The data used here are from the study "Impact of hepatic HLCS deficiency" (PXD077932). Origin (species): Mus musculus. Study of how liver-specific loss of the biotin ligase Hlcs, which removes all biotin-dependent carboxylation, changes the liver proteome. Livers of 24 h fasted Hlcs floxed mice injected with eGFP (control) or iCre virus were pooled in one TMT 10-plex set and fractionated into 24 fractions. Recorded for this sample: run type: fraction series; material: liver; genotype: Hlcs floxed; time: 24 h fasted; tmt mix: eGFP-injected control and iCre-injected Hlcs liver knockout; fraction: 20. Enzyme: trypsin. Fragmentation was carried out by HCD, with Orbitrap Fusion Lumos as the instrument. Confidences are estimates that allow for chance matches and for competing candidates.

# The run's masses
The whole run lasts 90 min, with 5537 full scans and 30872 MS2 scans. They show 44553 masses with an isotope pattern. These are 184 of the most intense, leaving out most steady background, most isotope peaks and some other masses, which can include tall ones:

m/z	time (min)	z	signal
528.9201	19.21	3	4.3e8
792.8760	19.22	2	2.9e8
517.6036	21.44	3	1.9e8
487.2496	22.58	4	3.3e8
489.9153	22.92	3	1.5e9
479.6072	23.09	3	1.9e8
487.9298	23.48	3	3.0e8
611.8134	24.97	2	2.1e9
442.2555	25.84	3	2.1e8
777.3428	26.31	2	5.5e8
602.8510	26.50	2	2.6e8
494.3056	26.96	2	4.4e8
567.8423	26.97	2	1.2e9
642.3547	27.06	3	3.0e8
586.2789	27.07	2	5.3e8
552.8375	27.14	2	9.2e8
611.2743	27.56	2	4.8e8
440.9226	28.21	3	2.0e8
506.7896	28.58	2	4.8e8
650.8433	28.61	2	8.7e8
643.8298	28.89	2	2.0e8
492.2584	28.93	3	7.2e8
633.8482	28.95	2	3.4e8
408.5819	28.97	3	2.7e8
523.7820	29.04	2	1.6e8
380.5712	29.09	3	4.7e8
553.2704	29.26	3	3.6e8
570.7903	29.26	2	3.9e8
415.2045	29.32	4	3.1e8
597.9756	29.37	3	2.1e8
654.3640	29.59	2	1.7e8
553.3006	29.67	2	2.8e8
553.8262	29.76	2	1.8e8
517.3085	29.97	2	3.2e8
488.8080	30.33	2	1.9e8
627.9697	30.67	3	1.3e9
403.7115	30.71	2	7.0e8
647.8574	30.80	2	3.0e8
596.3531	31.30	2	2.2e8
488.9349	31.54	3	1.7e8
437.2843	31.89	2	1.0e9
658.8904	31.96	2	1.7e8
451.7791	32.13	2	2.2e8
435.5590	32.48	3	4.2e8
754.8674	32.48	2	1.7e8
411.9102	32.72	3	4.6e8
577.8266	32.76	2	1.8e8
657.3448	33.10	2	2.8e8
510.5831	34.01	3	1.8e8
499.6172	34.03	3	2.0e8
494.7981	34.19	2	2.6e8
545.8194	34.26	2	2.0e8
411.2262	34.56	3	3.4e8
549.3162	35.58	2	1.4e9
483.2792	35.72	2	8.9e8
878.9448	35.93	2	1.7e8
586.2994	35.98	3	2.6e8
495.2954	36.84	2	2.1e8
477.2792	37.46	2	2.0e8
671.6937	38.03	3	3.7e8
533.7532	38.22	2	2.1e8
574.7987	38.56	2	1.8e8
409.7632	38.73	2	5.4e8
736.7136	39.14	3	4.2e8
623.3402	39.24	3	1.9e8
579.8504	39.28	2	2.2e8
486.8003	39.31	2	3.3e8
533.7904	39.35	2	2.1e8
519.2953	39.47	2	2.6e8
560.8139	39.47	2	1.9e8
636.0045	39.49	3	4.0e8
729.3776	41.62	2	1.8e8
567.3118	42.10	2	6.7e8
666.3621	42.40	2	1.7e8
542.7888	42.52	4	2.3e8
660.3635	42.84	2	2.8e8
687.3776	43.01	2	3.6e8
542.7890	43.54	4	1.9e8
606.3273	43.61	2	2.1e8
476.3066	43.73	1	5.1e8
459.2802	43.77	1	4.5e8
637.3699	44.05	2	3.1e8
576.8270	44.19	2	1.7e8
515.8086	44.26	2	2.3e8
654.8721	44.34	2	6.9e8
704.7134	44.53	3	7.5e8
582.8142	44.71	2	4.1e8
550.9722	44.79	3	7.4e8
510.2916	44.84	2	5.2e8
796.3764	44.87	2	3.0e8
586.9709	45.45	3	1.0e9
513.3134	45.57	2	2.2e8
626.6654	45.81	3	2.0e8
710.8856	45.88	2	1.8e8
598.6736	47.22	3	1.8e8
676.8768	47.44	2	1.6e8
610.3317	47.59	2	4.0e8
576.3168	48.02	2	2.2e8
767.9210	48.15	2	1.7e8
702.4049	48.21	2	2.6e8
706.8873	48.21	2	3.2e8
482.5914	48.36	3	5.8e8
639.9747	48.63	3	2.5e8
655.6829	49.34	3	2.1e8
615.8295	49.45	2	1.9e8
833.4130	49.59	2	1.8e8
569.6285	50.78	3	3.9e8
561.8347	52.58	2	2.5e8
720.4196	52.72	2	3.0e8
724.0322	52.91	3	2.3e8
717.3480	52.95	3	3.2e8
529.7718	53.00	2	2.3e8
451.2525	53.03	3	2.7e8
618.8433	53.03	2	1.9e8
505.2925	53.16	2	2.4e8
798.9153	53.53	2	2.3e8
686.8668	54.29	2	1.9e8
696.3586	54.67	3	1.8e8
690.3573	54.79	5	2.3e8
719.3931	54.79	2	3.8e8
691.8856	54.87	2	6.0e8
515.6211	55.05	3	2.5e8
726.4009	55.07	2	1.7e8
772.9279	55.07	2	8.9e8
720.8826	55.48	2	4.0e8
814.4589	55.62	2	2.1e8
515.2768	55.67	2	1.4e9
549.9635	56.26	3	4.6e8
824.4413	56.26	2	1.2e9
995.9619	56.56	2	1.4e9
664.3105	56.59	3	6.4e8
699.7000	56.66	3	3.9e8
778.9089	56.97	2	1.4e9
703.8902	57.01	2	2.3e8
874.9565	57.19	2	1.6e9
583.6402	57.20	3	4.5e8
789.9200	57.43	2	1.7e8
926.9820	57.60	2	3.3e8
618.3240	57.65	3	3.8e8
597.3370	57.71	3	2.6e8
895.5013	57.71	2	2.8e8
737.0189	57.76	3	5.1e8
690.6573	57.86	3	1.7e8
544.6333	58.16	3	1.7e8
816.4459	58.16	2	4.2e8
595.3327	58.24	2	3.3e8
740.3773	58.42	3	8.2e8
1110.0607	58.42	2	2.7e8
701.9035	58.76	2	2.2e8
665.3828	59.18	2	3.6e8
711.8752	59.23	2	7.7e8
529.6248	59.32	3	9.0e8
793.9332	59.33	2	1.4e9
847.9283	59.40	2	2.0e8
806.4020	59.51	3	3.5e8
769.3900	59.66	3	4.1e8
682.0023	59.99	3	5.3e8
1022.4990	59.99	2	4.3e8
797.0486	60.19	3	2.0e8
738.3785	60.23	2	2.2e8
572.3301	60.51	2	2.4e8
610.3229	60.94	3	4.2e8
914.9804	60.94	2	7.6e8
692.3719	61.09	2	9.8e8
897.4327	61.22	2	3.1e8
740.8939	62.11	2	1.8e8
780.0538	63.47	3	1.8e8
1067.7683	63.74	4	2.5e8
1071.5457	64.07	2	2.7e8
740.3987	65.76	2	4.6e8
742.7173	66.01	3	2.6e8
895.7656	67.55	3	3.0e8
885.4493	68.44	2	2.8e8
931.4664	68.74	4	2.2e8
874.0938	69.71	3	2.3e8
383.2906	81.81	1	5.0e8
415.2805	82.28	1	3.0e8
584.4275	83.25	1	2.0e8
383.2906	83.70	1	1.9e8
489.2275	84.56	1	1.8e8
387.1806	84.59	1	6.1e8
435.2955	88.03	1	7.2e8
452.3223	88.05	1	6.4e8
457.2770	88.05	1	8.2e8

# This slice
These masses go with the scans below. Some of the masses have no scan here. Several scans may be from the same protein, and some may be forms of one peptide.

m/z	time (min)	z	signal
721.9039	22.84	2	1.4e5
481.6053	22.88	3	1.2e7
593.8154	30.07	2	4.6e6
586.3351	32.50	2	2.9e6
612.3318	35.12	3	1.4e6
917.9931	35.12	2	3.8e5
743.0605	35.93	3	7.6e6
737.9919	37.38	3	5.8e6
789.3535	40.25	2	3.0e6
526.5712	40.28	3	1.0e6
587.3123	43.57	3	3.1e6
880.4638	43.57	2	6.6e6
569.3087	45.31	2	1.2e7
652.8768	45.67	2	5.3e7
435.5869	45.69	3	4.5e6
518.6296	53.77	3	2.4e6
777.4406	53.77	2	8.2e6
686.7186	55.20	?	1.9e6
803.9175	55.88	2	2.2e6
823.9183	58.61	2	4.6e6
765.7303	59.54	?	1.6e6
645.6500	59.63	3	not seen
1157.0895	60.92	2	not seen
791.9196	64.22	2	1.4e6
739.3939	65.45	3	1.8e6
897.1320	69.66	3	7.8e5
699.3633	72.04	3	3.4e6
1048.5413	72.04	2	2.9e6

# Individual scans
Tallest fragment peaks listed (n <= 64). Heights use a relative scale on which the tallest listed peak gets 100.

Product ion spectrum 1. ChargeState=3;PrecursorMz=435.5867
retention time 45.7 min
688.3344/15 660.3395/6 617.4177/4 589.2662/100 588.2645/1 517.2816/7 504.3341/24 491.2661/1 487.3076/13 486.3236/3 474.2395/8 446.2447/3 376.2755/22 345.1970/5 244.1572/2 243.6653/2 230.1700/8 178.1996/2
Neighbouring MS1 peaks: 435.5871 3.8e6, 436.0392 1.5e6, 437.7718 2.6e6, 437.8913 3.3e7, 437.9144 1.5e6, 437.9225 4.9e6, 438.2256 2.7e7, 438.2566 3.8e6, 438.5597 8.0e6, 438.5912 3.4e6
Peak assignments:
tag ion: 230.1700
y2-NH3^2: 244.1572
b1: 345.1970
y1: 376.2755
a2: 446.2447
b2: 474.2395
y2-H2O: 486.3236
y2-NH3: 487.3076
y2: 504.3341
b3: 589.2662
y3: 617.4177
a4: 660.3395
b4: 688.3344
Call: [TMT6plex]-DEDVLQK[TMT6plex] (prob. 99%)
Protein: Very-long-chain enoyl-CoA reductase (Tecr, Q9CY27)

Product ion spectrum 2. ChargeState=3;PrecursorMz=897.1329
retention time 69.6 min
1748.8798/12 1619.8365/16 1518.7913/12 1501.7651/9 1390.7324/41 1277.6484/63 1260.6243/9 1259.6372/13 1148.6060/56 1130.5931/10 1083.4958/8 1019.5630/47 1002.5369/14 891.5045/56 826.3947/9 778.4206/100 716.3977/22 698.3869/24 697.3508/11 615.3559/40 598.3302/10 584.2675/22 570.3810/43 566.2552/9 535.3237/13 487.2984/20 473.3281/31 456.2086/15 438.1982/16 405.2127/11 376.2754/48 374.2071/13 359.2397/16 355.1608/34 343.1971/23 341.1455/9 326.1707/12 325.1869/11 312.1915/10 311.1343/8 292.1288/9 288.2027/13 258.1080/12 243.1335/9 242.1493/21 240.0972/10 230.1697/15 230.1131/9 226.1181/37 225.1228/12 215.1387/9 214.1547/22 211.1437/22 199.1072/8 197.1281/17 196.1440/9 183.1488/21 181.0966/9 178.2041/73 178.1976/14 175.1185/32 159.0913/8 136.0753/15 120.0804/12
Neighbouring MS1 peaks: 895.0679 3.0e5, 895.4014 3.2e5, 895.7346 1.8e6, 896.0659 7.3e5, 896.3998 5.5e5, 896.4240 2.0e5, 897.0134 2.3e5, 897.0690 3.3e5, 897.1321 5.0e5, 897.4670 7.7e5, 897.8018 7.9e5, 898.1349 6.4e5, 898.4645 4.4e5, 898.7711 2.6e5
Peak assignments:
imm(Y): 136.0753
y1: 175.1185
int TP-H2O: 181.0966
int PL-CO: 183.1488
int LT-H2O: 197.1281
int TP: 199.1072
int PL: 211.1437
a2: 214.1547
int LT: 215.1387
b2-NH3: 225.1228
int PQ: 226.1181
int TQ: 230.1131
int QE-H2O: 240.0972
b2: 242.1493
int LE: 243.1335
int QE: 258.1080
y2: 288.2027
int YQ: 292.1288
int LTP: 312.1915
b3-H2O: 325.1869
b3-NH3: 326.1707
b3: 343.1971
int PQE: 355.1608
y3: 359.2397
int PLY: 374.2071
int QLY: 405.2127
int PQET: 456.2086
y4: 487.2984
b5-H2O: 535.3237
int PQETQ: 584.2675
y5-NH3: 598.3302
y5: 615.3559
int PQETQL: 697.3508
b6-H2O: 698.3869
b6: 716.3977
y6: 778.4206
y7: 891.5045
y8-NH3: 1002.5369
y8: 1019.5630
y9-H2O: 1130.5931
y9: 1148.6060
y10-H2O: 1259.6372
y10-NH3: 1260.6243
y10: 1277.6484
y11: 1390.7324
y12-NH3: 1501.7651
y12: 1518.7913
y13: 1619.8365
y14: 1748.8798
Call: QLTPLYPQETQLEEQLYQQALR (prob. 99%)
Protein: Serine--tRNA ligase, mitochondrial (Sars2, Q9JJL8)

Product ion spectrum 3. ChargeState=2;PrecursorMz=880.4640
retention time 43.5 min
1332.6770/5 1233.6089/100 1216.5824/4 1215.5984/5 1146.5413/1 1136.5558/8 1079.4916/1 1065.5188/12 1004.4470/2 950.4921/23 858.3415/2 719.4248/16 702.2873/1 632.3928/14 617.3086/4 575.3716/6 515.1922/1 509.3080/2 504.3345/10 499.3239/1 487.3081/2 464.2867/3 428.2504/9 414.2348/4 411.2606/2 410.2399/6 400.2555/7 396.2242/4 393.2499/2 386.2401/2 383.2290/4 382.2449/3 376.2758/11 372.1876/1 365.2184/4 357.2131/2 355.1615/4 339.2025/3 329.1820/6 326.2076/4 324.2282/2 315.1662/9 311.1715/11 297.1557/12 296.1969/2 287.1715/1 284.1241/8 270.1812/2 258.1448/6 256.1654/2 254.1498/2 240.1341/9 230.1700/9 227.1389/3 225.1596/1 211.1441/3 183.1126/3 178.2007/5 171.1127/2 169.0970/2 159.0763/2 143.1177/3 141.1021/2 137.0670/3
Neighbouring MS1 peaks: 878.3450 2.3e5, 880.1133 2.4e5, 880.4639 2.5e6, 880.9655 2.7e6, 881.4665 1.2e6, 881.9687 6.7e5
Peak assignments:
int PA-CO: 141.1021
int GL-CO: 143.1177
int SA: 159.0763
int PA: 169.0970
int GL: 171.1127
tag ion: 230.1700
int GLS-H2O: 240.1341
int GLS: 258.1448
b3: 270.1812
int PAD: 284.1241
int GLSA: 329.1820
b4-H2O: 339.2025
int PADA: 355.1615
b4: 357.2131
y1: 376.2758
a5: 400.2555
b5-H2O: 410.2399
b5: 428.2504
y2-NH3: 487.3081
y2: 504.3345
b6-H2O: 509.3080
int PADAC[Carbamidomethyl]: 515.1922
y3: 575.3716
y10^2: 617.3086
y4: 632.3928
y5: 719.4248
y7: 950.4921
y8: 1065.5188
y9: 1136.5558
y10-H2O: 1215.5984
y10-NH3: 1216.5824
y10: 1233.6089
y11: 1332.6770
Call: VGLSAVPADAC[Carbamidomethyl]SGAQK[TMT6plex] (prob. 99%)
Protein: N-acylneuraminate cytidylyltransferase (Cmas, Q99KK2)

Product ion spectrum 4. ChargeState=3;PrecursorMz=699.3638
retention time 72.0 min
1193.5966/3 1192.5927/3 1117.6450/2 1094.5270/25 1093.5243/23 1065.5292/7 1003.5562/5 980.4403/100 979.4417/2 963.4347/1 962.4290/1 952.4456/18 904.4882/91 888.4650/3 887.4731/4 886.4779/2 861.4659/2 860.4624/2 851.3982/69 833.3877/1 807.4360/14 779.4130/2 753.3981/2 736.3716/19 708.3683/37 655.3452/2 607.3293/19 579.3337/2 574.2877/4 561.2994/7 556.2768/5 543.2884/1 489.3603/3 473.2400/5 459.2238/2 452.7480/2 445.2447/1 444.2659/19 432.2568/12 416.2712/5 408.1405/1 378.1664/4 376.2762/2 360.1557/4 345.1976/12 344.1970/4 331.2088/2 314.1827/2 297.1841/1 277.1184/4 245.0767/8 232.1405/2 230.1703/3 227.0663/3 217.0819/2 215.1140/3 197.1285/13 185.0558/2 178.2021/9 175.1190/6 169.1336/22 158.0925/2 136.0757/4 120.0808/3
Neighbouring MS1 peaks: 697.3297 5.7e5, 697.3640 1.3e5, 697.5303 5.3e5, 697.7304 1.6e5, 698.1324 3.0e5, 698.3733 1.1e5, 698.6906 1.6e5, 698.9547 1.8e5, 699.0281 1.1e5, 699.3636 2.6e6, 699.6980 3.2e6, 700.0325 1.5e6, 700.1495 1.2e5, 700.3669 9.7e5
Peak assignments:
imm(F): 120.0808
imm(Y): 136.0757
y1-NH3: 158.0925
int VP-CO: 169.1336
y1: 175.1190
int VP: 197.1285
y2-NH3: 215.1140
int ED-CO: 217.0819
int ED-H2O: 227.0663
tag ion: 230.1703
y2: 232.1405
int ED: 245.0767
int FE: 277.1184
y3-NH3: 314.1827
y3: 331.2088
int PVF: 344.1970
b1: 345.1976
int FET-H2O: 360.1557
int FET: 378.1664
int YED: 408.1405
a2: 416.2712
y4: 432.2568
b2: 444.2659
y8^2: 452.7480
int PVFE: 473.2400
y5-H2O: 543.2884
y5: 561.2994
int PVFET: 574.2877
a3: 579.3337
b3: 607.3293
y6: 708.3683
b4: 736.3716
y7: 807.4360
b5-H2O: 833.3877
b5: 851.3982
y8-H2O: 886.4779
y8: 904.4882
a6: 952.4456
b6-H2O: 962.4290
b6-H2O+i: 963.4347
b6: 980.4403
y9: 1003.5562
a7: 1065.5292
b7: 1093.5243
b7+i: 1094.5270
b8: 1192.5927
b8+i: 1193.5966
Call: [TMT6plex]-DVYEDELVPVFETVGR (prob. 99%)
Protein: RNA-binding protein 47 (Rbm47, Q91WT8)

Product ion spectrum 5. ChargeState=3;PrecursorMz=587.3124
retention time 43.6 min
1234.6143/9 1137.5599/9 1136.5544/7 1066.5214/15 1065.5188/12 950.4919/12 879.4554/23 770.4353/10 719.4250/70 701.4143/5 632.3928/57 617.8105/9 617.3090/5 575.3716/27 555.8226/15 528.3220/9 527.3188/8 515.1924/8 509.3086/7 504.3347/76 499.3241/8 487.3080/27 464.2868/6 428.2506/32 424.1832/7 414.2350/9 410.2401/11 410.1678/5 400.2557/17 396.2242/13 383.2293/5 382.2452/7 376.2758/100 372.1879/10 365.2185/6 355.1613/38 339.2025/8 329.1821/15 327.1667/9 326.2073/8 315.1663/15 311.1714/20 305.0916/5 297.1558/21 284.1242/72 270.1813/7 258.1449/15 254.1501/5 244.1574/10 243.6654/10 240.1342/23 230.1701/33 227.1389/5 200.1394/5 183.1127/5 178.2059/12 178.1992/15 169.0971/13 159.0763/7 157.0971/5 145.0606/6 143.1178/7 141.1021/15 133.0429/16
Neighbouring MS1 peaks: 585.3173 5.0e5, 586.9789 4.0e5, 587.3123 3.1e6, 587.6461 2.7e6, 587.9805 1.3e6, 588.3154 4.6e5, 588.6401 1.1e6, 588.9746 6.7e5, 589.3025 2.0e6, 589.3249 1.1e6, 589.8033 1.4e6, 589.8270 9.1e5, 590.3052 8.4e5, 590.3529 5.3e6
The same neutral mass as scan 3, at another charge and at about the same time. The peaks in common include that scan's y2, y3, y4, y5, y7, y8, y9 and y10^2.
Peak assignments:
imm(C(cam)): 133.0429
int PA-CO: 141.1021
int SG: 145.0606
b2: 157.0971
int SA: 159.0763
int PA: 169.0971
tag ion: 230.1701
int GLS-H2O: 240.1342
y2-NH3^2: 244.1574
int GLS: 258.1449
b3: 270.1813
int PAD: 284.1242
int C[Carbamidomethyl]SG: 305.0916
int GLSA: 329.1821
b4-H2O: 339.2025
int PADA: 355.1613
y1: 376.2758
a5: 400.2557
b5-H2O: 410.2401
b5: 428.2506
y2-NH3: 487.3080
a6: 499.3241
y2: 504.3347
b6-H2O: 509.3086
int PADAC[Carbamidomethyl]: 515.1924
b6: 527.3188
y3: 575.3716
y10^2: 617.3090
y4: 632.3928
y5-H2O: 701.4143
y5: 719.4250
y6: 879.4554
y7: 950.4919
y8: 1065.5188
y8+i: 1066.5214
y9: 1136.5544
y9+i: 1137.5599
Call: VGLSAVPADAC[Carbamidomethyl]SGAQK[TMT6plex] (prob. 99%)
Protein: N-acylneuraminate cytidylyltransferase (Cmas, Q99KK2)

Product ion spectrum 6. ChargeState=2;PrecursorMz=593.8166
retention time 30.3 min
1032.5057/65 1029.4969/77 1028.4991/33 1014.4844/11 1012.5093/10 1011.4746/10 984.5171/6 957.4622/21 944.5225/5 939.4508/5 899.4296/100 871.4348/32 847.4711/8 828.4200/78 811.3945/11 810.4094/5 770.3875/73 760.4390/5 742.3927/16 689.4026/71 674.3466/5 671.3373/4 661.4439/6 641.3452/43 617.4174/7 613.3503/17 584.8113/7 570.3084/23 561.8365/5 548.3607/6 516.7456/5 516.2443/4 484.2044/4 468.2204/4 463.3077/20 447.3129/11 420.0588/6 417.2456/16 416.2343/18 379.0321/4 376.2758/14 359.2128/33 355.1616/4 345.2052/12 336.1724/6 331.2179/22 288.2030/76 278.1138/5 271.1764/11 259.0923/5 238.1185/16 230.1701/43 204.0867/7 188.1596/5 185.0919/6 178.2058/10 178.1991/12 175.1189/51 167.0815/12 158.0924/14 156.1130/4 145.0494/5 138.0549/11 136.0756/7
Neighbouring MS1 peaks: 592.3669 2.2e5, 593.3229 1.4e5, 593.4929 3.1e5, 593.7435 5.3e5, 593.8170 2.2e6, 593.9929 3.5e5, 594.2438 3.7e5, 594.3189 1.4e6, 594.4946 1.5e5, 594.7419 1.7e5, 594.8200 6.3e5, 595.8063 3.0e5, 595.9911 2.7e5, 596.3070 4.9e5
Peak assignments:
y1-NH3: 158.0924
y1: 175.1189
tag ion: 230.1701
int EE: 259.0923
y2-NH3: 271.1764
y2: 288.2030
a1: 331.2179
int PGAE: 355.1616
b1: 359.2128
b2: 416.2343
y3: 417.2456
int PGAEE: 484.2044
b4: 570.3084
precursor-H2O^2: 584.8113
a5: 613.3503
b5: 641.3452
y6: 674.3466
a6: 742.3927
b6: 770.3875
y8-H2O: 810.4094
y8-NH3: 811.3945
y8: 828.4200
a7: 871.4348
b7: 899.4296
a8: 984.5171
b8: 1012.5093
Call: [TMT6plex]-EGPGAEELR (prob. 99%)
Protein: Estradiol 17-beta-dehydrogenase 2 (Hsd17b2, P51658)

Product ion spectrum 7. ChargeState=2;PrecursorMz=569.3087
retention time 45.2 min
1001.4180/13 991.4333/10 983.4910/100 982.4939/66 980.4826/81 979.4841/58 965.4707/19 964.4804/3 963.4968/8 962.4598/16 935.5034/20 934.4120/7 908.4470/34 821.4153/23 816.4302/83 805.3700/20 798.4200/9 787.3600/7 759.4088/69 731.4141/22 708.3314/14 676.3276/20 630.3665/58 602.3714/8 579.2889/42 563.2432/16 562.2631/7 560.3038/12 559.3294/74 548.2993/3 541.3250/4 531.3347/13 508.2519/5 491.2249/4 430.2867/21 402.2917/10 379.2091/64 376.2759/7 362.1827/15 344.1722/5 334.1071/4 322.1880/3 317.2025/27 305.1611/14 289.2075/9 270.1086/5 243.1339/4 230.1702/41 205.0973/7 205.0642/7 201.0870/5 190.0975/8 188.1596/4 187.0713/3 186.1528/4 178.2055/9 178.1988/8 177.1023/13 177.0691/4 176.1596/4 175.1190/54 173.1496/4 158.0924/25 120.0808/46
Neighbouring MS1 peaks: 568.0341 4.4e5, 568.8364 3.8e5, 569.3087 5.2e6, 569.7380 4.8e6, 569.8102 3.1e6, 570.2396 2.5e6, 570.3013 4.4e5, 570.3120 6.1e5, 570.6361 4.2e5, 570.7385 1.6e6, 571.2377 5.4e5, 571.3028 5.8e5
Peak assignments:
imm(F): 120.0808
y1-NH3: 158.0924
y1: 175.1190
int GF-CO: 177.1023
int EG: 187.0713
int EA: 201.0870
int GF: 205.0973
tag ion: 230.1702
int LE: 243.1339
a1: 289.2075
y2-NH3: 305.1611
b1: 317.2025
y2: 322.1880
y3-NH3: 362.1827
y3: 379.2091
a2: 402.2917
b2: 430.2867
y4-NH3: 491.2249
y4: 508.2519
a3: 531.3347
b3: 559.3294
precursor-H2O^2: 560.3038
y5-NH3: 562.2631
y5: 579.2889
a4: 602.3714
b4: 630.3665
y6: 708.3314
a5: 731.4141
b5: 759.4088
b6-H2O: 798.4200
b6: 816.4302
y7: 821.4153
a7: 935.5034
b7: 963.4968
Call: [TMT6plex]-SLEAEGFR (prob. 99%)
Protein: Cysteine desulfurase (Nfs1, Q9Z1J3)

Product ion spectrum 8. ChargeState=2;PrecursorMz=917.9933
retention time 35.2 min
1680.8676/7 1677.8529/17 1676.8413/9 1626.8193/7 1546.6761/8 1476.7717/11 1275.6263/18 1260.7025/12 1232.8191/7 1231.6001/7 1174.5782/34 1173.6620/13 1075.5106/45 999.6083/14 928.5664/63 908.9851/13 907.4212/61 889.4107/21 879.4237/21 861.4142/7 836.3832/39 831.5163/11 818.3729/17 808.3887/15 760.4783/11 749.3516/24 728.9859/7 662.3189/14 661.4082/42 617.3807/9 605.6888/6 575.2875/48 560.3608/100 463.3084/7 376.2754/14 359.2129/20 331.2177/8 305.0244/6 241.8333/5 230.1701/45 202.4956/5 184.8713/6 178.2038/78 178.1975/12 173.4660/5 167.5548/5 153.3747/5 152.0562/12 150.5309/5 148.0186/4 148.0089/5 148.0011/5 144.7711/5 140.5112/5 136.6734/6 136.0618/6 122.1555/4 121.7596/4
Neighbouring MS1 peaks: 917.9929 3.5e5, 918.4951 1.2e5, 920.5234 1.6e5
Peak assignments:
tag ion: 230.1701
a1: 331.2177
b1: 359.2129
y1: 376.2754
y2: 463.3084
y3: 560.3608
b3: 575.2875
y4: 661.4082
b4: 662.3189
b5: 749.3516
y5: 760.4783
a6: 808.3887
b6-H2O: 818.3729
y6: 831.5163
b6: 836.3832
a7: 879.4237
b7-H2O: 889.4107
b7: 907.4212
precursor-H2O^2: 908.9851
y7: 928.5664
y8: 999.6083
b9: 1075.5106
y10: 1173.6620
b10: 1174.5782
y11: 1260.7025
b11: 1275.6263
y13: 1476.7717
Call: [TMT6plex]-ETDSSSAPAVTPSK[TMT6plex] (prob. 99%)
Protein: Ubiquitin carboxyl-terminal hydrolase 14 (Usp14, Q9JMA1)

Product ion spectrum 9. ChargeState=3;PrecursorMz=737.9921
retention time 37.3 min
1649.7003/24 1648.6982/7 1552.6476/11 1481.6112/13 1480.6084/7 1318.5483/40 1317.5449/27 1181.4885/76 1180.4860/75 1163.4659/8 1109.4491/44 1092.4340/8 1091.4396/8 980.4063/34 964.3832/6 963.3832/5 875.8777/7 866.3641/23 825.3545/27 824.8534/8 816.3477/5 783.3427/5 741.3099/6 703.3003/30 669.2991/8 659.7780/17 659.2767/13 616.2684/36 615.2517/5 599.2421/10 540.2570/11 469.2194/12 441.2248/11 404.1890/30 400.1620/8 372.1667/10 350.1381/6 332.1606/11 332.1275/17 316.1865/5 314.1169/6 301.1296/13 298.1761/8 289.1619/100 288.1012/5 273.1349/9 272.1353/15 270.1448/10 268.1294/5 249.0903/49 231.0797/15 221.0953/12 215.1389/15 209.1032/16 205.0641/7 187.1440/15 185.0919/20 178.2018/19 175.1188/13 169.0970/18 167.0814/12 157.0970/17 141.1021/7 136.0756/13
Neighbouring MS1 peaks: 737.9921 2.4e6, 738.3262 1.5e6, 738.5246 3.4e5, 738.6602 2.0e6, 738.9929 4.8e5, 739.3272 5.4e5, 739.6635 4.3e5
Peak assignments:
imm(Y): 136.0756
int PA-CO: 141.1021
int PA: 169.0970
y1: 175.1188
b2-CH4SO: 185.0919
int TL-CO: 187.1440
int HA: 209.1032
int TL: 215.1389
a2: 221.0953
b2-H2O: 231.0797
b2: 249.0903
int TPA: 270.1448
y2-NH3: 272.1353
int YH-CO: 273.1349
y2: 289.1619
int TTL-H2O: 298.1761
int YH: 301.1296
int TTL: 316.1865
b3-H2O: 332.1275
int PAY: 332.1606
b3: 350.1381
int AYH: 372.1667
y3: 404.1890
int PAYH: 469.2194
int PAYHA: 540.2570
y5-NH3: 599.2421
y5: 616.2684
y11^2: 659.2767
y11^2+i: 659.7780
int PAYHAE: 669.2991
y6: 703.3003
y14^2: 824.8534
y7: 866.3641
y8-NH3: 963.3832
y8-NH3+i: 964.3832
y8: 980.4063
y9-H2O: 1091.4396
y9-H2O+i: 1092.4340
y9: 1109.4491
y10-NH3: 1163.4659
y10: 1180.4860
y10+i: 1181.4885
y11: 1317.5449
y11+i: 1318.5483
y12: 1480.6084
y12+i: 1481.6112
y14: 1648.6982
Call: M[Oxidation]TTLTPAYHAENYSPDDNR (prob. 99%)
Protein: Glutamine-dependent NAD(+) synthetase (Nadsyn1, Q711T7)

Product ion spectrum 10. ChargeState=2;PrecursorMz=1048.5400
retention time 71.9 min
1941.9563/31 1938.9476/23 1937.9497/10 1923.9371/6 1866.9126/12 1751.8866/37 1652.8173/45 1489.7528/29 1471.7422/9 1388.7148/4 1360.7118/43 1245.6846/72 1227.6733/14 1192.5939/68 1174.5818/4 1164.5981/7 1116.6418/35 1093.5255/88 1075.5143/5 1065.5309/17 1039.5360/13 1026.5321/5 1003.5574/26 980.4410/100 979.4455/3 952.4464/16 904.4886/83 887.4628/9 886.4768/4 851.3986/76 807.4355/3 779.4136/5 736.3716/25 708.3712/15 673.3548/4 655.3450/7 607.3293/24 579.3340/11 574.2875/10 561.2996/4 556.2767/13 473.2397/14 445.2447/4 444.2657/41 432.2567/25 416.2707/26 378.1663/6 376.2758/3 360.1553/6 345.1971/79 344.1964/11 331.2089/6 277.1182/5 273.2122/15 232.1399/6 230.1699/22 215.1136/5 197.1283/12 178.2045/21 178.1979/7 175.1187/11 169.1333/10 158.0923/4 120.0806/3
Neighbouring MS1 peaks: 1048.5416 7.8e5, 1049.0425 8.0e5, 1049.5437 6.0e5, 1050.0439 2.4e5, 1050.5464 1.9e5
Same neutral mass as scan 4, in a different charge state and at about the same time. The peaks in common include that scan's y2, y3, y4, y5, y6, y7, y8 and y9.
Peak assignments:
imm(F): 120.0806
y1-NH3: 158.0923
int VP-CO: 169.1333
y1: 175.1187
int VP: 197.1283
y2-NH3: 215.1136
tag ion: 230.1699
y2: 232.1399
int FE: 277.1182
y3: 331.2089
int PVF: 344.1964
b1: 345.1971
int FET-H2O: 360.1553
int FET: 378.1663
a2: 416.2707
y4: 432.2567
b2: 444.2657
int PVFE: 473.2397
y5: 561.2996
int PVFET: 574.2875
a3: 579.3340
b3: 607.3293
int PVFETV: 673.3548
y6: 708.3712
b4: 736.3716
y7: 807.4355
b5: 851.3986
y8-H2O: 886.4768
y8-NH3: 887.4628
y8: 904.4886
a6: 952.4464
b6: 980.4410
y9: 1003.5574
precursor-H2O^2: 1039.5360
a7: 1065.5309
b7-H2O: 1075.5143
b7: 1093.5255
y10: 1116.6418
a8: 1164.5981
b8-H2O: 1174.5818
b8: 1192.5939
y11-H2O: 1227.6733
y11: 1245.6846
y12: 1360.7118
b10: 1388.7148
y13-H2O: 1471.7422
y13: 1489.7528
y14: 1652.8173
y15: 1751.8866
Call: [TMT6plex]-DVYEDELVPVFETVGR (prob. 99%)
Protein: RNA-binding protein 47 (Rbm47, Q91WT8)

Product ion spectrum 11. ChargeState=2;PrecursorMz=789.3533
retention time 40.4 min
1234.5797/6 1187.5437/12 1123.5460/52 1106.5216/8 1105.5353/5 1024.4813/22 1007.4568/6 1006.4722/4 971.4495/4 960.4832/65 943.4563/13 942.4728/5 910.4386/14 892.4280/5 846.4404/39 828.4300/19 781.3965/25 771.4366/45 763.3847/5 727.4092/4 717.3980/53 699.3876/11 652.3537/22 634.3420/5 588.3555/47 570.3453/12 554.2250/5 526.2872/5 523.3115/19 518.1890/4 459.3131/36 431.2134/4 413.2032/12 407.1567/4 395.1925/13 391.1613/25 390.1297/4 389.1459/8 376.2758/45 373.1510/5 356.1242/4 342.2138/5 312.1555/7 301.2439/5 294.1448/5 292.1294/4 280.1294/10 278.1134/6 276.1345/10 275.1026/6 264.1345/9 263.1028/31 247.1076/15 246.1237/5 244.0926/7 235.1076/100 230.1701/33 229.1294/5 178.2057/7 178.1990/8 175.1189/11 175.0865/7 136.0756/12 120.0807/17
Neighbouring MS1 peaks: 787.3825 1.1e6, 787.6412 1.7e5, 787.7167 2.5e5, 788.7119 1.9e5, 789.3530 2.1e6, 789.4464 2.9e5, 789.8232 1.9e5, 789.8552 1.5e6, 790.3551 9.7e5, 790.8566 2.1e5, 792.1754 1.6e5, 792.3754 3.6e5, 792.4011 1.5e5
Peak assignments:
imm(F): 120.0807
imm(Y): 136.0756
tag ion: 230.1701
a2: 235.1076
b2: 263.1028
b3-H2O: 373.1510
y1: 376.2758
int YNE-H2O: 389.1459
b3: 391.1613
int YNE: 407.1567
y2-CH4SO: 459.3131
y2: 523.3115
b4: 554.2250
y3-CH4SO: 588.3555
y3-H2O: 634.3420
y3: 652.3537
y4-CH4SO: 717.3980
y4-H2O: 763.3847
y4: 781.3965
y5-CH4SO: 846.4404
y5-H2O: 892.4280
y5: 910.4386
y6-CH4SO: 960.4832
y6-H2O: 1006.4722
y6-NH3: 1007.4568
y6: 1024.4813
y7-CH4SO: 1123.5460
y7: 1187.5437
Call: DFQYNEEEM[Oxidation]K[TMT6plex] (prob. 99%)
Protein: V-type proton ATPase subunit C 1 (Atp6v1c1, Q9Z1G3)

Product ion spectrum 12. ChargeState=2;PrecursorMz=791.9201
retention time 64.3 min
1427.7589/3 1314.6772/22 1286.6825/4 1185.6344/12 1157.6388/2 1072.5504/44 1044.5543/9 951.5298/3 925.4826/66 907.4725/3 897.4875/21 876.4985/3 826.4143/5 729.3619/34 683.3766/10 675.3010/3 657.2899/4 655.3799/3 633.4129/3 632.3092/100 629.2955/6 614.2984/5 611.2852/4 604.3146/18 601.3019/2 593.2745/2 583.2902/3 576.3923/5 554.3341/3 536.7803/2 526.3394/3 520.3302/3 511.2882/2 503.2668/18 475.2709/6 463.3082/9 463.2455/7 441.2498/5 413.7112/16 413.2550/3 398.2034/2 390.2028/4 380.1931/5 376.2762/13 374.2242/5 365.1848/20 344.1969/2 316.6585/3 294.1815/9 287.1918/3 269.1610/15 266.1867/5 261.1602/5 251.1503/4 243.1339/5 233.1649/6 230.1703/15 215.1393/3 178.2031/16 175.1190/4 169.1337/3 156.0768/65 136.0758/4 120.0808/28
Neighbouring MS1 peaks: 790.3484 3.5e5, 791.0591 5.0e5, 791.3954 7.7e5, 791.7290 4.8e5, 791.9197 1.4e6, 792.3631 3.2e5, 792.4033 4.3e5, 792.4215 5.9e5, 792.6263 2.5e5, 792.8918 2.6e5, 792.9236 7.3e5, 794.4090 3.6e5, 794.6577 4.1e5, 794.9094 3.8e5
Peak assignments:
imm(F): 120.0808
y1: 156.0768
int LE-CO: 215.1393
tag ion: 230.1703
int FL-CO: 233.1649
int LE: 243.1339
y2-H2O: 251.1503
int FL: 261.1602
y2: 269.1610
b1: 287.1918
int PPV: 294.1815
int PVF: 344.1969
b2: 374.2242
y3-H2O: 380.1931
int FLE: 390.2028
y3: 398.2034
int PPVF: 441.2498
a3: 475.2709
b3: 503.2668
y4: 511.2882
int PPVFL: 554.3341
a4: 604.3146
b4-H2O: 614.2984
b4: 632.3092
int PPVFLE: 683.3766
b5: 729.3619
b6: 826.4143
a7: 897.4875
b7-H2O: 907.4725
b7: 925.4826
y8: 951.5298
a8: 1044.5543
b8: 1072.5504
a9: 1157.6388
b9: 1185.6344
a10: 1286.6825
b10: 1314.6772
b11: 1427.7589
Call: [TMT6plex]-GSEEPPVFLEIH (prob. 99%)
Protein: Cytosol aminopeptidase (Lap3, Q9CPY7)

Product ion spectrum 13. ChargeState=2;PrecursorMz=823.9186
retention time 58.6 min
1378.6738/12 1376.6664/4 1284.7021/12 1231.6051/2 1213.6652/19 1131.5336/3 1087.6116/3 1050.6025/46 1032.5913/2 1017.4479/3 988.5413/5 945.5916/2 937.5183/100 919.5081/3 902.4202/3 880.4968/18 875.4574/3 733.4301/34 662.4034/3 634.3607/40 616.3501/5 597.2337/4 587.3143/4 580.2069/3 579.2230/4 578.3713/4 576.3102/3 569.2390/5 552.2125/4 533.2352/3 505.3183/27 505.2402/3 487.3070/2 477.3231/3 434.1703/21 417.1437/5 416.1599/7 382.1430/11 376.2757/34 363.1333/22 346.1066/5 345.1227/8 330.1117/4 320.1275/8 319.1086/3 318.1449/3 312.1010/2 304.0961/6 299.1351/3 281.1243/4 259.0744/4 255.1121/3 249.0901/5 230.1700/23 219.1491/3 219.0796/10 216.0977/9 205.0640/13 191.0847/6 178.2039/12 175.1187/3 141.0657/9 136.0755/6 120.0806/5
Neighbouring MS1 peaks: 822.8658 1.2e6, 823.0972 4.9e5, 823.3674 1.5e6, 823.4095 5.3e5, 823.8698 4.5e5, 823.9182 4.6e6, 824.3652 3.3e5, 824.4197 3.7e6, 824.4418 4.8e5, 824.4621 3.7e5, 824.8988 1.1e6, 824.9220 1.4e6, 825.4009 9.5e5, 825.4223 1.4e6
Peak assignments:
imm(F): 120.0806
imm(Y): 136.0755
int M[Oxidation]A-CO: 191.0847
b2: 216.0977
int M[Oxidation]A: 219.0796
tag ion: 230.1700
int TM[Oxidation]: 249.0901
b3-CH4SO: 299.1351
int TM[Oxidation]A: 320.1275
b3-H2O: 345.1227
b3-NH3: 346.1066
b3: 363.1333
y1: 376.2757
int M[Oxidation]AY: 382.1430
b4-H2O: 416.1599
b4-NH3: 417.1437
b4: 434.1703
y2-H2O: 487.3070
y2: 505.3183
b5-CH4SO: 533.2352
a5: 569.2390
b5-H2O: 579.2230
b5-NH3: 580.2069
b5: 597.2337
y3-H2O: 616.3501
y3: 634.3607
y4: 733.4301
y5: 880.4968
y6-H2O: 919.5081
y6: 937.5183
y7-H2O: 1032.5913
y7: 1050.6025
y8: 1213.6652
y9: 1284.7021
Call: NTM[Oxidation]AYIGFVEEK[TMT6plex] (prob. 99%)
Protein: PDZ and LIM domain protein 5 (Pdlim5, Q8CI51)

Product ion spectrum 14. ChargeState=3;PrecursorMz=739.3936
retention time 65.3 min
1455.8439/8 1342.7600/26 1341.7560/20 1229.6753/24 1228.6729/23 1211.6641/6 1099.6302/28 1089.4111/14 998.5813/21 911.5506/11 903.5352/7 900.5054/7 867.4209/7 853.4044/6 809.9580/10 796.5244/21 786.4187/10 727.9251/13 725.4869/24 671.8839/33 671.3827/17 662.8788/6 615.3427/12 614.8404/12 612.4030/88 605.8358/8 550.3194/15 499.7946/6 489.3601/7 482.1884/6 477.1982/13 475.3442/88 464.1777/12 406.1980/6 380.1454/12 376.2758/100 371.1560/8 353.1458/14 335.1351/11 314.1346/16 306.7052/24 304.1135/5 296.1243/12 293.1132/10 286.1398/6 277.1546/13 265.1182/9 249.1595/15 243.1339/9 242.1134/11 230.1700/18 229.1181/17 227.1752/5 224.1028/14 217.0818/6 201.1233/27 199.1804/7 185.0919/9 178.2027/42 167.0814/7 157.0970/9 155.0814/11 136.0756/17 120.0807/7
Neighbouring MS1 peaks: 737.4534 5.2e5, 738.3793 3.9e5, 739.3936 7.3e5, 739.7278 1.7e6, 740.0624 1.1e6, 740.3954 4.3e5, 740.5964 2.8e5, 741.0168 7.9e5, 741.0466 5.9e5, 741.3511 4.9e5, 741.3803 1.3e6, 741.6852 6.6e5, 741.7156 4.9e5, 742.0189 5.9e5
Peak assignments:
imm(Y): 136.0756
int GP: 155.0814
int PS-CO: 157.0970
int PS-H2O: 167.0814
int PS: 185.0919
int IL-CO: 199.1804
a2: 201.1233
int SE: 217.0818
int GPS-H2O: 224.1028
int IL: 227.1752
b2: 229.1181
tag ion: 230.1700
int GPS: 242.1134
int LE: 243.1339
int YI-CO: 249.1595
int EY-CO: 265.1182
int YI: 277.1546
b3: 286.1398
int EY: 293.1132
int PSE-H2O: 296.1243
int TSD: 304.1135
y3^2: 306.7052
int PSE: 314.1346
int EGPS: 371.1560
y1: 376.2758
int SEY: 380.1454
int EYI: 406.1980
y2: 475.3442
int PSEY: 477.1982
y7^2: 499.7946
y8^2: 550.3194
y9-H2O^2: 605.8358
y3: 612.4030
y9^2: 614.8404
y9^2+i: 615.3427
y10^2: 671.3827
y4: 725.4869
y11^2: 727.9251
y5: 796.5244
y6: 911.5506
y7: 998.5813
y8: 1099.6302
y9: 1228.6729
y9+i: 1229.6753
y10: 1341.7560
y10+i: 1342.7600
Call: VEGPSEYILETSDALHVK[TMT6plex] (prob. 99%)
Protein: Isoform 2 of SH2B adapter protein 1 (Sh2b1, Q91ZM2-2) (or a close relative)

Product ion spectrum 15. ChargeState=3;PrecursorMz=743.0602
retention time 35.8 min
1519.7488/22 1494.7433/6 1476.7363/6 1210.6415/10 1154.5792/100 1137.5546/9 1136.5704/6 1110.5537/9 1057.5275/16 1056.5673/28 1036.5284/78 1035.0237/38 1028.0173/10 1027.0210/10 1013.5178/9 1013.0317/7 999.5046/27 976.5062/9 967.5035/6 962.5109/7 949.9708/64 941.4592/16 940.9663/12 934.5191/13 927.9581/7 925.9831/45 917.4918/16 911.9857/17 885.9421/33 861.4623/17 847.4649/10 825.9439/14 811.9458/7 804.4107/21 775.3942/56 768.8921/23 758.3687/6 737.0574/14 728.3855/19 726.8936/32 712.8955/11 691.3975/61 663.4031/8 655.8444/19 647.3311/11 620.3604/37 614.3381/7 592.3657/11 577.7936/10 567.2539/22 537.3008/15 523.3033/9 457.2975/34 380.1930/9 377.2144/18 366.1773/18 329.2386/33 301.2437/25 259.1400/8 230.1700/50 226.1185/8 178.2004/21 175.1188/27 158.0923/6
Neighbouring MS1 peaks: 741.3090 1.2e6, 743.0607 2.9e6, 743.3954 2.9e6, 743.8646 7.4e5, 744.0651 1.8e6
Peak assignments:
y1-NH3: 158.0923
y1: 175.1188
int PQ: 226.1185
tag ion: 230.1700
y2-NH3: 259.1400
a1: 301.2437
b1: 329.2386
y3: 377.2144
int PGPQ: 380.1930
b2: 457.2975
b7^2: 537.3008
y11^2: 577.7936
a3: 592.3657
b9^2: 614.3381
b3: 620.3604
y12-NH3^2: 647.3311
y12^2: 655.8444
a4: 663.4031
b4: 691.3975
b11^2: 726.8936
precursor-H2O^3: 737.0574
y7-NH3: 758.3687
y14^2: 768.8921
y7: 775.3942
y15^2: 804.4107
b13^2: 825.9439
b14^2: 861.4623
y16^2: 885.9421
b6: 917.4918
b15^2: 925.9831
y17-H2O^2: 940.9663
y17-NH3^2: 941.4592
y17^2: 949.9708
b16-H2O^2: 967.5035
b16^2: 976.5062
b7-NH3: 1056.5673
y10: 1057.5275
y11-H2O: 1136.5704
y11-NH3: 1137.5546
y11: 1154.5792
b9-NH3: 1210.6415
y14-NH3: 1519.7488
Call: [TMT6plex]-VQYAPERPGPQPTAETTR (prob. 99%)
Protein: Beta-arrestin-1 (Arrb1, Q8BWG8)

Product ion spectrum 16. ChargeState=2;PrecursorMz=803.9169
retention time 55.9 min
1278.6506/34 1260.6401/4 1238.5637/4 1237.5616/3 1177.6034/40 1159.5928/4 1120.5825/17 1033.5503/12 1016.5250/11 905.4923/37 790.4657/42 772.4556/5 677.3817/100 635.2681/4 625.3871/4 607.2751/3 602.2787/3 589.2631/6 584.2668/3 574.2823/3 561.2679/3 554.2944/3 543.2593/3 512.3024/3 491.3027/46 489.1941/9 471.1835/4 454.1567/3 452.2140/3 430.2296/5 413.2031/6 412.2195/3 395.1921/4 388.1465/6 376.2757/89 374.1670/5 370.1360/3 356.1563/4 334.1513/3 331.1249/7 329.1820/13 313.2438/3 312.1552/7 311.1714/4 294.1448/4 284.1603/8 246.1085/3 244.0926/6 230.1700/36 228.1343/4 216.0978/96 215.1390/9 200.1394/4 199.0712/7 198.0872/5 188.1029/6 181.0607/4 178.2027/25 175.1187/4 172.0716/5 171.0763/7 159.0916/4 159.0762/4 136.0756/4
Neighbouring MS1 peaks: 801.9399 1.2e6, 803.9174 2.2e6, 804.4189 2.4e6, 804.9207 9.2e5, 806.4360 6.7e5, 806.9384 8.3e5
Peak assignments:
int TG: 159.0762
imm(W): 159.0916
a2: 188.1029
b2-H2O: 198.0872
b2-NH3: 199.0712
int NI-CO: 200.1394
int IT: 215.1390
b2: 216.0978
int NI: 228.1343
tag ion: 230.1700
int QD: 244.0926
int TGS: 246.1085
b3-H2O: 311.1714
b3-NH3: 312.1552
b3: 329.1820
int SQD: 331.1249
int TGSQ: 374.1670
y1: 376.2757
int GSQD: 388.1465
b4-H2O: 412.2195
b4-NH3: 413.2031
b4: 430.2296
y2: 491.3027
int QDIW: 543.2593
b6: 574.2823
y3: 677.3817
y4-H2O: 772.4556
y4: 790.4657
y5: 905.4923
y6-NH3: 1016.5250
y6: 1033.5503
y7: 1120.5825
y8-H2O: 1159.5928
y8: 1177.6034
y9-H2O: 1260.6401
y9: 1278.6506
Call: TNITGSQDIWDK[TMT6plex] (prob. 99%)
Protein: Estradiol 17-beta-dehydrogenase 2 (Hsd17b2, P51658)

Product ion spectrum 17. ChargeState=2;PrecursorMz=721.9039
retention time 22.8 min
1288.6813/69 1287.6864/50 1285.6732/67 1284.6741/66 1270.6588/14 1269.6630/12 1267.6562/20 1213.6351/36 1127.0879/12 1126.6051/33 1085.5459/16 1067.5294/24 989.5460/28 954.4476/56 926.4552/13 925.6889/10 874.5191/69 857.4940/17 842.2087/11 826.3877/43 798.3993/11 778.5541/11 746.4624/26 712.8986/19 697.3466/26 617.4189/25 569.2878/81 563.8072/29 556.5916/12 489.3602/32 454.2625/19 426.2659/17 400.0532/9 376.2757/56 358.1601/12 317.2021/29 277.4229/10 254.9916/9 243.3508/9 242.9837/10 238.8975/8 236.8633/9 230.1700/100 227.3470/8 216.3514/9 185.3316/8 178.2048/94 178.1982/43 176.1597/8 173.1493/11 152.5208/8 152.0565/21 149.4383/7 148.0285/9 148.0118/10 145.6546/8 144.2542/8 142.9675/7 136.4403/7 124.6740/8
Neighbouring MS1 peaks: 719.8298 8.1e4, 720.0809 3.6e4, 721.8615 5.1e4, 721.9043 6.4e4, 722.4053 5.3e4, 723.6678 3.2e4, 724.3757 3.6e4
Peak assignments:
tag ion: 230.1700
b1: 317.2021
y1: 376.2757
a2: 426.2659
b2: 454.2625
y2: 489.3602
y7^2: 563.8072
b3: 569.2878
y3: 617.4189
b4: 697.3466
precursor-H2O^2: 712.8986
y4: 746.4624
a5: 798.3993
b5: 826.3877
y5-NH3: 857.4940
y5: 874.5191
a6: 926.4552
b6: 954.4476
y6: 989.5460
b7: 1067.5294
y7: 1126.6051
Call: [TMT6plex]-SHDQEQLK[TMT6plex] (prob. 99%)
Protein: Acyl-coenzyme A synthetase ACSM3, mitochondrial (Acsm3, Q3UNX5)

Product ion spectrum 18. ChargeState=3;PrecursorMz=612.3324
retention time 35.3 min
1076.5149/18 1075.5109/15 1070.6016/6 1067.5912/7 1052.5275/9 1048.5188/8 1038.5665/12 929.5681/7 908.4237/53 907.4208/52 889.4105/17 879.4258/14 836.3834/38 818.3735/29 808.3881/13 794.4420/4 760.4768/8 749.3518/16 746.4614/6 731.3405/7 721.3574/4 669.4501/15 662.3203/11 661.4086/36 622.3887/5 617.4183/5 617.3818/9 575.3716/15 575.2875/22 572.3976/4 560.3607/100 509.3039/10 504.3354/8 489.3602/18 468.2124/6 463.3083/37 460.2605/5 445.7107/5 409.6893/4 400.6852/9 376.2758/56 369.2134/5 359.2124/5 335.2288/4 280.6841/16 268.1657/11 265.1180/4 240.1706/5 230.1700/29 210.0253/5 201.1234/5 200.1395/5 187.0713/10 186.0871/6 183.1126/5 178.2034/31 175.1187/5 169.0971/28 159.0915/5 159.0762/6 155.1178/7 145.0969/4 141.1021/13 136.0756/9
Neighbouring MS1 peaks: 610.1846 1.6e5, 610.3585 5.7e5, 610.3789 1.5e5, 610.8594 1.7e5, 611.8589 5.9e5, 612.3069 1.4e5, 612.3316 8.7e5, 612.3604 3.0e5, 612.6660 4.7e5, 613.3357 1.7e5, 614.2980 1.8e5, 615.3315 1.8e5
Same neutral mass as scan 8, at another charge and at about the same time. The peaks in common include that scan's b6, b7, b9, y1, y2, y3, y4 and y5.
Peak assignments:
int AP-CO: 141.1021
int SA: 159.0762
int AP: 169.0971
int VT-H2O: 183.1126
int VT: 201.1234
tag ion: 230.1700
int PAV: 268.1657
y3^2: 280.6841
b1: 359.2124
int PAVT: 369.2134
y1: 376.2758
b2: 460.2605
y2: 463.3083
y3: 560.3607
b3: 575.2875
y4: 661.4086
b4: 662.3203
a5: 721.3574
b5-H2O: 731.3405
b5: 749.3518
y5: 760.4768
a6: 808.3881
b6-H2O: 818.3735
b6: 836.3834
a7: 879.4258
b7-H2O: 889.4105
b7: 907.4208
b7+i: 908.4237
b9: 1075.5109
b9+i: 1076.5149
Call: [TMT6plex]-ETDSSSAPAVTPSK[TMT6plex] (prob. 99%)
Protein: Ubiquitin carboxyl-terminal hydrolase 14 (Usp14, Q9JMA1)

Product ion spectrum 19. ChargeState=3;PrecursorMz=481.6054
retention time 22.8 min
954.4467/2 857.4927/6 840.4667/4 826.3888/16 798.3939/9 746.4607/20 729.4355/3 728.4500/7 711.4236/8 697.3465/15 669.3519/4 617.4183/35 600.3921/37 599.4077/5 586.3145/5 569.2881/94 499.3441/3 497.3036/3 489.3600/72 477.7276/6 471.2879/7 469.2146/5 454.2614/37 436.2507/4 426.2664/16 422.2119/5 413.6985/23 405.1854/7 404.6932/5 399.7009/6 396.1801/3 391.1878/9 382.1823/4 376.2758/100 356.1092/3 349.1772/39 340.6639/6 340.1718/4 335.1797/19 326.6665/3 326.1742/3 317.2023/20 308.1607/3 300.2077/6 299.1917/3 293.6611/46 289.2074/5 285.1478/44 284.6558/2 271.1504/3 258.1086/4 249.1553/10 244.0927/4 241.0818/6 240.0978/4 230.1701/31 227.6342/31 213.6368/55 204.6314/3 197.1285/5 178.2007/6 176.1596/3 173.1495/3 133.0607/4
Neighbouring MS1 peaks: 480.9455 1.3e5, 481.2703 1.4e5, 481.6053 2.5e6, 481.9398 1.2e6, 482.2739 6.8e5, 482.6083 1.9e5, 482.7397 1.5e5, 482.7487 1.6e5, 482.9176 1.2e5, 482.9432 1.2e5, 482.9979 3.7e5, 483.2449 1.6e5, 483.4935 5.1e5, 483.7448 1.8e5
The same neutral mass as scan 17, at another charge and at about the same time. Shared peaks include that scan's b3, b4, b5, b6, y1, y2, y3 and y4.
Peak assignments:
b2^2: 227.6342
tag ion: 230.1701
int QE-H2O: 240.0978
int DQ: 244.0927
int QE: 258.1086
b3^2: 285.1478
a1: 289.2074
b1: 317.2023
b4-H2O^2: 340.1718
b4-NH3^2: 340.6639
b4^2: 349.1772
y1: 376.2758
b5-H2O^2: 404.6932
b5-NH3^2: 405.1854
b5^2: 413.6985
a2: 426.2664
b2-H2O: 436.2507
b2: 454.2614
b6-NH3^2: 469.2146
b6^2: 477.7276
y2: 489.3600
b3: 569.2881
y3-H2O: 599.4077
y3-NH3: 600.3921
y3: 617.4183
a4: 669.3519
b4: 697.3465
y4-H2O: 728.4500
y4-NH3: 729.4355
y4: 746.4607
a5: 798.3939
b5: 826.3888
y5-NH3: 857.4927
b6: 954.4467
Call: [TMT6plex]-SHDQEQLK[TMT6plex] (prob. 99%)
Protein: Acyl-coenzyme A synthetase ACSM3, mitochondrial (Acsm3, Q3UNX5)

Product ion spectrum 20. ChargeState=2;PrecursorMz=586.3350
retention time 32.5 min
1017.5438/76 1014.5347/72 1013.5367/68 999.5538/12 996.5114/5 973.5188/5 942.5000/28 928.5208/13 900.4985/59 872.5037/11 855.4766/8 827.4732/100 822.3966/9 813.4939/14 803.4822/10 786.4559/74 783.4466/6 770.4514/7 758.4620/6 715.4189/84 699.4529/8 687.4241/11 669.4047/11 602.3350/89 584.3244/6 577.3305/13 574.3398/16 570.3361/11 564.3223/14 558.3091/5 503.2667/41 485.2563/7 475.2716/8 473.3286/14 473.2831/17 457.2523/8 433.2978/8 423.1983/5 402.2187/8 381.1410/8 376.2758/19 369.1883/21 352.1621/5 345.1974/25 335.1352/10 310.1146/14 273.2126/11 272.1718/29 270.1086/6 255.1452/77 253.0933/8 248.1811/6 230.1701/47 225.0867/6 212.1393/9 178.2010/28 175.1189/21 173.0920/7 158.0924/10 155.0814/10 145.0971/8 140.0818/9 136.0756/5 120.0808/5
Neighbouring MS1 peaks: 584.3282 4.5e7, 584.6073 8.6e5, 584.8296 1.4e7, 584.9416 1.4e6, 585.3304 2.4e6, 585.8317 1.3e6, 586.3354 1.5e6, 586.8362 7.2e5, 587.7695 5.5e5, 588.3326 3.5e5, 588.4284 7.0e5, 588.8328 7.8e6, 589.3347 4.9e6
Peak assignments:
y1-NH3: 158.0924
y1: 175.1189
tag ion: 230.1701
y2-NH3: 255.1452
y2: 272.1718
b1: 345.1974
y3-NH3: 369.1883
b2: 402.2187
y4: 457.2523
a3: 475.2716
b3-H2O: 485.2563
b3: 503.2667
y5: 570.3361
a4: 574.3398
precursor-H2O^2: 577.3305
b4-H2O: 584.3244
b4: 602.3350
y6: 669.4047
a5: 687.4241
b5: 715.4189
a6: 758.4620
y7: 770.4514
b6: 786.4559
y8: 827.4732
a7: 872.5037
b7: 900.4985
Call: [TMT6plex]-DGTVLANPR (prob. 99%)
Protein: tRNA N6-adenosine threonylcarbamoyltransferase (Osgep, Q8BWU5)

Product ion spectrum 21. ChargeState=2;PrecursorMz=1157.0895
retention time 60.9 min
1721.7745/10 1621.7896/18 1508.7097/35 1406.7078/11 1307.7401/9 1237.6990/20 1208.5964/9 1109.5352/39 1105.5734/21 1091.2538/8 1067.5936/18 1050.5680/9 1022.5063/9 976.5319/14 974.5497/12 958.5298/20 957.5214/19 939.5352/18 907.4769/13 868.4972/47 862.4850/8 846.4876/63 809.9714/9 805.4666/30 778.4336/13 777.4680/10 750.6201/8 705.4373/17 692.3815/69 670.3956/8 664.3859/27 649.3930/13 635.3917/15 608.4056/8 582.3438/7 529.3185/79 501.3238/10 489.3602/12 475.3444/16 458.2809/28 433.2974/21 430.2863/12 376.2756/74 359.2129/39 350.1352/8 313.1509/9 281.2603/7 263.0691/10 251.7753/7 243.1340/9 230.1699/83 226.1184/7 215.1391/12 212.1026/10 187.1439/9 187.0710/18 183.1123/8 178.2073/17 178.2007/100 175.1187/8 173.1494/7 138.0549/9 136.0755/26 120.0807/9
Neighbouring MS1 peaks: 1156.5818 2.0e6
Peak assignments:
imm(Y): 136.0755
tag ion: 230.1699
b1: 359.2129
y1: 376.2756
a2: 430.2863
b2: 458.2809
y2: 489.3602
a3: 501.3238
b3: 529.3185
y3: 649.3930
a4: 664.3859
b4: 692.3815
a5: 777.4680
y4: 778.4336
b5: 805.4666
b6: 862.4850
y5: 907.4769
b7: 976.5319
y6: 1022.5063
b8: 1105.5734
y7: 1109.5352
y8: 1208.5964
b11: 1406.7078
y11: 1508.7097
y12: 1621.7896
Call: [TMT6plex]-EVAYLGNEVSDEEC[Carbamidomethyl]LK[TMT6plex] (prob. 99%)
Protein: N-acylneuraminate cytidylyltransferase (Cmas, Q99KK2)

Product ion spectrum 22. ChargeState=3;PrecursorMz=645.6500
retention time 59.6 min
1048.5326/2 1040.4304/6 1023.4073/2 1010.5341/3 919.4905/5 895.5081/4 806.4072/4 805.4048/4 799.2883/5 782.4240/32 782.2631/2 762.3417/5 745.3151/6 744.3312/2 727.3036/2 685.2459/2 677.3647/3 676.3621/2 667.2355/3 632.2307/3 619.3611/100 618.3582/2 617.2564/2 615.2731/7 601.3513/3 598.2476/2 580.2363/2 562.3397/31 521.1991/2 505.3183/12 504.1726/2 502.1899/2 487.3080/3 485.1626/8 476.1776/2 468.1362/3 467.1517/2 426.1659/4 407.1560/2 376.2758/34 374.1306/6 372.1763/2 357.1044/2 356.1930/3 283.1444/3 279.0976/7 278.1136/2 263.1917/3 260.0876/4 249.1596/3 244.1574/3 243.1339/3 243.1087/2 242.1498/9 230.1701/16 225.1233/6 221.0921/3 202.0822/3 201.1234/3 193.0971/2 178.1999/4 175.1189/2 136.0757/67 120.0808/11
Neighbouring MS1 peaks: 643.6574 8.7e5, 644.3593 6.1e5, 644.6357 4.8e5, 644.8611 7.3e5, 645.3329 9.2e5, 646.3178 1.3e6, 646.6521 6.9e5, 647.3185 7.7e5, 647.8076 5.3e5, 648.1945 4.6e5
Peak assignments:
imm(F): 120.0808
imm(Y): 136.0757
int YG-CO: 193.0971
int NS: 202.0822
int YG: 221.0921
b2-NH3: 225.1233
tag ion: 230.1701
b2: 242.1498
int QN: 243.1087
y2-H2O^2: 244.1574
int SGD: 260.0876
int YGG: 278.1136
int YD: 279.0976
b3: 356.1930
int NSGD: 374.1306
y1: 376.2758
int SGDF: 407.1560
int DFY: 426.1659
y2-H2O: 487.3080
y2: 505.3183
y3: 562.3397
b6-NH3: 598.2476
y4-H2O: 601.3513
b6: 615.2731
y4: 619.3611
b7-H2O: 744.3312
b7-NH3: 745.3151
b7: 762.3417
y5: 782.4240
y6: 895.5081
y7: 1010.5341
b9-NH3: 1023.4073
b9: 1040.4304
Call: IQNSGDFYDLYGGEK[TMT6plex] (prob. 99%)
Protein: Tyrosine-protein phosphatase non-receptor type 6 (Ptpn6, P29351)

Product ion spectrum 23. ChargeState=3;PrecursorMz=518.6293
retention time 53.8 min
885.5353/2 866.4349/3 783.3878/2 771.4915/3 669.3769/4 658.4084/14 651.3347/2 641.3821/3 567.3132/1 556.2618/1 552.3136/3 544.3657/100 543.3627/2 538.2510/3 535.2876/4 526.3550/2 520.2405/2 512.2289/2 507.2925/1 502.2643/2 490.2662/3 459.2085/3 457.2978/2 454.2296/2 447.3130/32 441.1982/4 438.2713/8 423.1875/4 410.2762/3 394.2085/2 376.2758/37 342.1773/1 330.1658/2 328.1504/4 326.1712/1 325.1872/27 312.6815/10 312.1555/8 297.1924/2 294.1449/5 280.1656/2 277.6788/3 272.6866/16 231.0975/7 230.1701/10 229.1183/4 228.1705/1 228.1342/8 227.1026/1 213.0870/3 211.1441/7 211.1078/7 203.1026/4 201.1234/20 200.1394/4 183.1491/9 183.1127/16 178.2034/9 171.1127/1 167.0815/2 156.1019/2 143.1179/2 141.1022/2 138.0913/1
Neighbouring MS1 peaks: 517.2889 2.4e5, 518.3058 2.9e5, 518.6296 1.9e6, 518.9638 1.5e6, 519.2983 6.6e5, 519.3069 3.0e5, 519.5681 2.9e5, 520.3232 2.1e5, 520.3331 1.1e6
Peak assignments:
int PL-CO: 183.1491
int LN-CO: 200.1394
a2: 201.1234
int TE-CO: 203.1026
b2-H2O: 211.1078
int PL: 211.1441
int TE-H2O: 213.0870
int EP: 227.1026
int LN: 228.1342
b2: 229.1183
tag ion: 230.1701
int TE: 231.0975
y3^2: 272.6866
b3-H2O: 312.1555
int PLN: 325.1872
int TEP: 328.1504
b3: 330.1658
int NLN: 342.1773
y1: 376.2758
int PLNL: 438.2713
b4-H2O: 441.1982
y2: 447.3130
int EPLN: 454.2296
b4: 459.2085
y3-H2O: 526.3550
b5-H2O: 538.2510
y3: 544.3657
int PLNLN: 552.3136
b5: 556.2618
y4-NH3: 641.3821
b6-H2O: 651.3347
y4: 658.4084
y5: 771.4915
b7: 783.3878
y6: 885.5353
Call: EVTEPLNLNPAK[TMT6plex] (prob. 99%)
Protein: N-acylneuraminate cytidylyltransferase (Cmas, Q99KK2)

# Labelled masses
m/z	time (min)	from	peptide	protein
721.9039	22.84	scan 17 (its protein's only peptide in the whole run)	[TMT6plex]-SHDQEQLK[TMT6plex]	Acsm3 (rests on one peptide)
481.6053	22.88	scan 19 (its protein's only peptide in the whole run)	[TMT6plex]-SHDQEQLK[TMT6plex]	Acsm3 (rests on one peptide)
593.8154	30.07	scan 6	[TMT6plex]-EGPGAEELR	Hsd17b2
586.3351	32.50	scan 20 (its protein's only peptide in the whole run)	[TMT6plex]-DGTVLANPR	Osgep (rests on one peptide)
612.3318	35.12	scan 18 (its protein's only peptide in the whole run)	[TMT6plex]-ETDSSSAPAVTPSK[TMT6plex]	Usp14 (rests on one peptide)
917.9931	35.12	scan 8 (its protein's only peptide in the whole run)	[TMT6plex]-ETDSSSAPAVTPSK[TMT6plex]	Usp14 (rests on one peptide)
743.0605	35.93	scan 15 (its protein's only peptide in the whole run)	[TMT6plex]-VQYAPERPGPQPTAETTR	Arrb1 (rests on one peptide)
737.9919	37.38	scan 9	M[Oxidation]TTLTPAYHAENYSPDDNR	Nadsyn1
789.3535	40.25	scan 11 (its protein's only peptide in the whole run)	DFQYNEEEM[Oxidation]K[TMT6plex]	Atp6v1c1 (rests on one peptide)
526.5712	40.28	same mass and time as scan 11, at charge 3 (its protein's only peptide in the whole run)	DFQYNEEEM[Oxidation]K[TMT6plex]	Atp6v1c1 (rests on one peptide)
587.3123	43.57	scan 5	VGLSAVPADAC[Carbamidomethyl]SGAQK[TMT6plex]	Cmas
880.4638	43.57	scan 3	VGLSAVPADAC[Carbamidomethyl]SGAQK[TMT6plex]	Cmas
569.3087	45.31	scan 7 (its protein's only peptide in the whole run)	[TMT6plex]-SLEAEGFR	Nfs1 (rests on one peptide)
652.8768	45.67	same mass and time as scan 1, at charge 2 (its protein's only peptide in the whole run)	[TMT6plex]-DEDVLQK[TMT6plex]	Tecr (rests on one peptide)
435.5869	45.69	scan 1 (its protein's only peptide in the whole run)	[TMT6plex]-DEDVLQK[TMT6plex]	Tecr (rests on one peptide)
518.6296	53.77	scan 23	EVTEPLNLNPAK[TMT6plex]	Cmas
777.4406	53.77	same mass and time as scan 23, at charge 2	EVTEPLNLNPAK[TMT6plex]	Cmas
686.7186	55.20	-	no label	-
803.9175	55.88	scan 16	TNITGSQDIWDK[TMT6plex]	Hsd17b2
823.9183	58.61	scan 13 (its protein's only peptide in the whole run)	NTM[Oxidation]AYIGFVEEK[TMT6plex]	Pdlim5 (rests on one peptide)
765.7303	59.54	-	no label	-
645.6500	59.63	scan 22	IQNSGDFYDLYGGEK[TMT6plex]	Ptpn6
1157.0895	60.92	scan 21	[TMT6plex]-EVAYLGNEVSDEEC[Carbamidomethyl]LK[TMT6plex]	Cmas
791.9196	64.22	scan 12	[TMT6plex]-GSEEPPVFLEIH	Lap3
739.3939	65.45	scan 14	VEGPSEYILETSDALHVK[TMT6plex]	Sh2b1 (or a close relative)
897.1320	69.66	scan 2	QLTPLYPQETQLEEQLYQQALR	Sars2
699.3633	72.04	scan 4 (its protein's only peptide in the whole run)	[TMT6plex]-DVYEDELVPVFETVGR	Rbm47 (rests on one peptide)
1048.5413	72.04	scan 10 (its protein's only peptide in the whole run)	[TMT6plex]-DVYEDELVPVFETVGR	Rbm47 (rests on one peptide)

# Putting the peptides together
- Scans 3, 5, 21 and 23: 3 peptides of N-acylneuraminate cytidylyltransferase (Cmas, Q99KK2). These scans cover residues 187-198, 365-380 and 382-397 of its 432 residues.
- Scans 6 and 16: 2 peptides of Estradiol 17-beta-dehydrogenase 2 (Hsd17b2, P51658). These scans cover residues 118-126 and 268-279 of its 381 residues.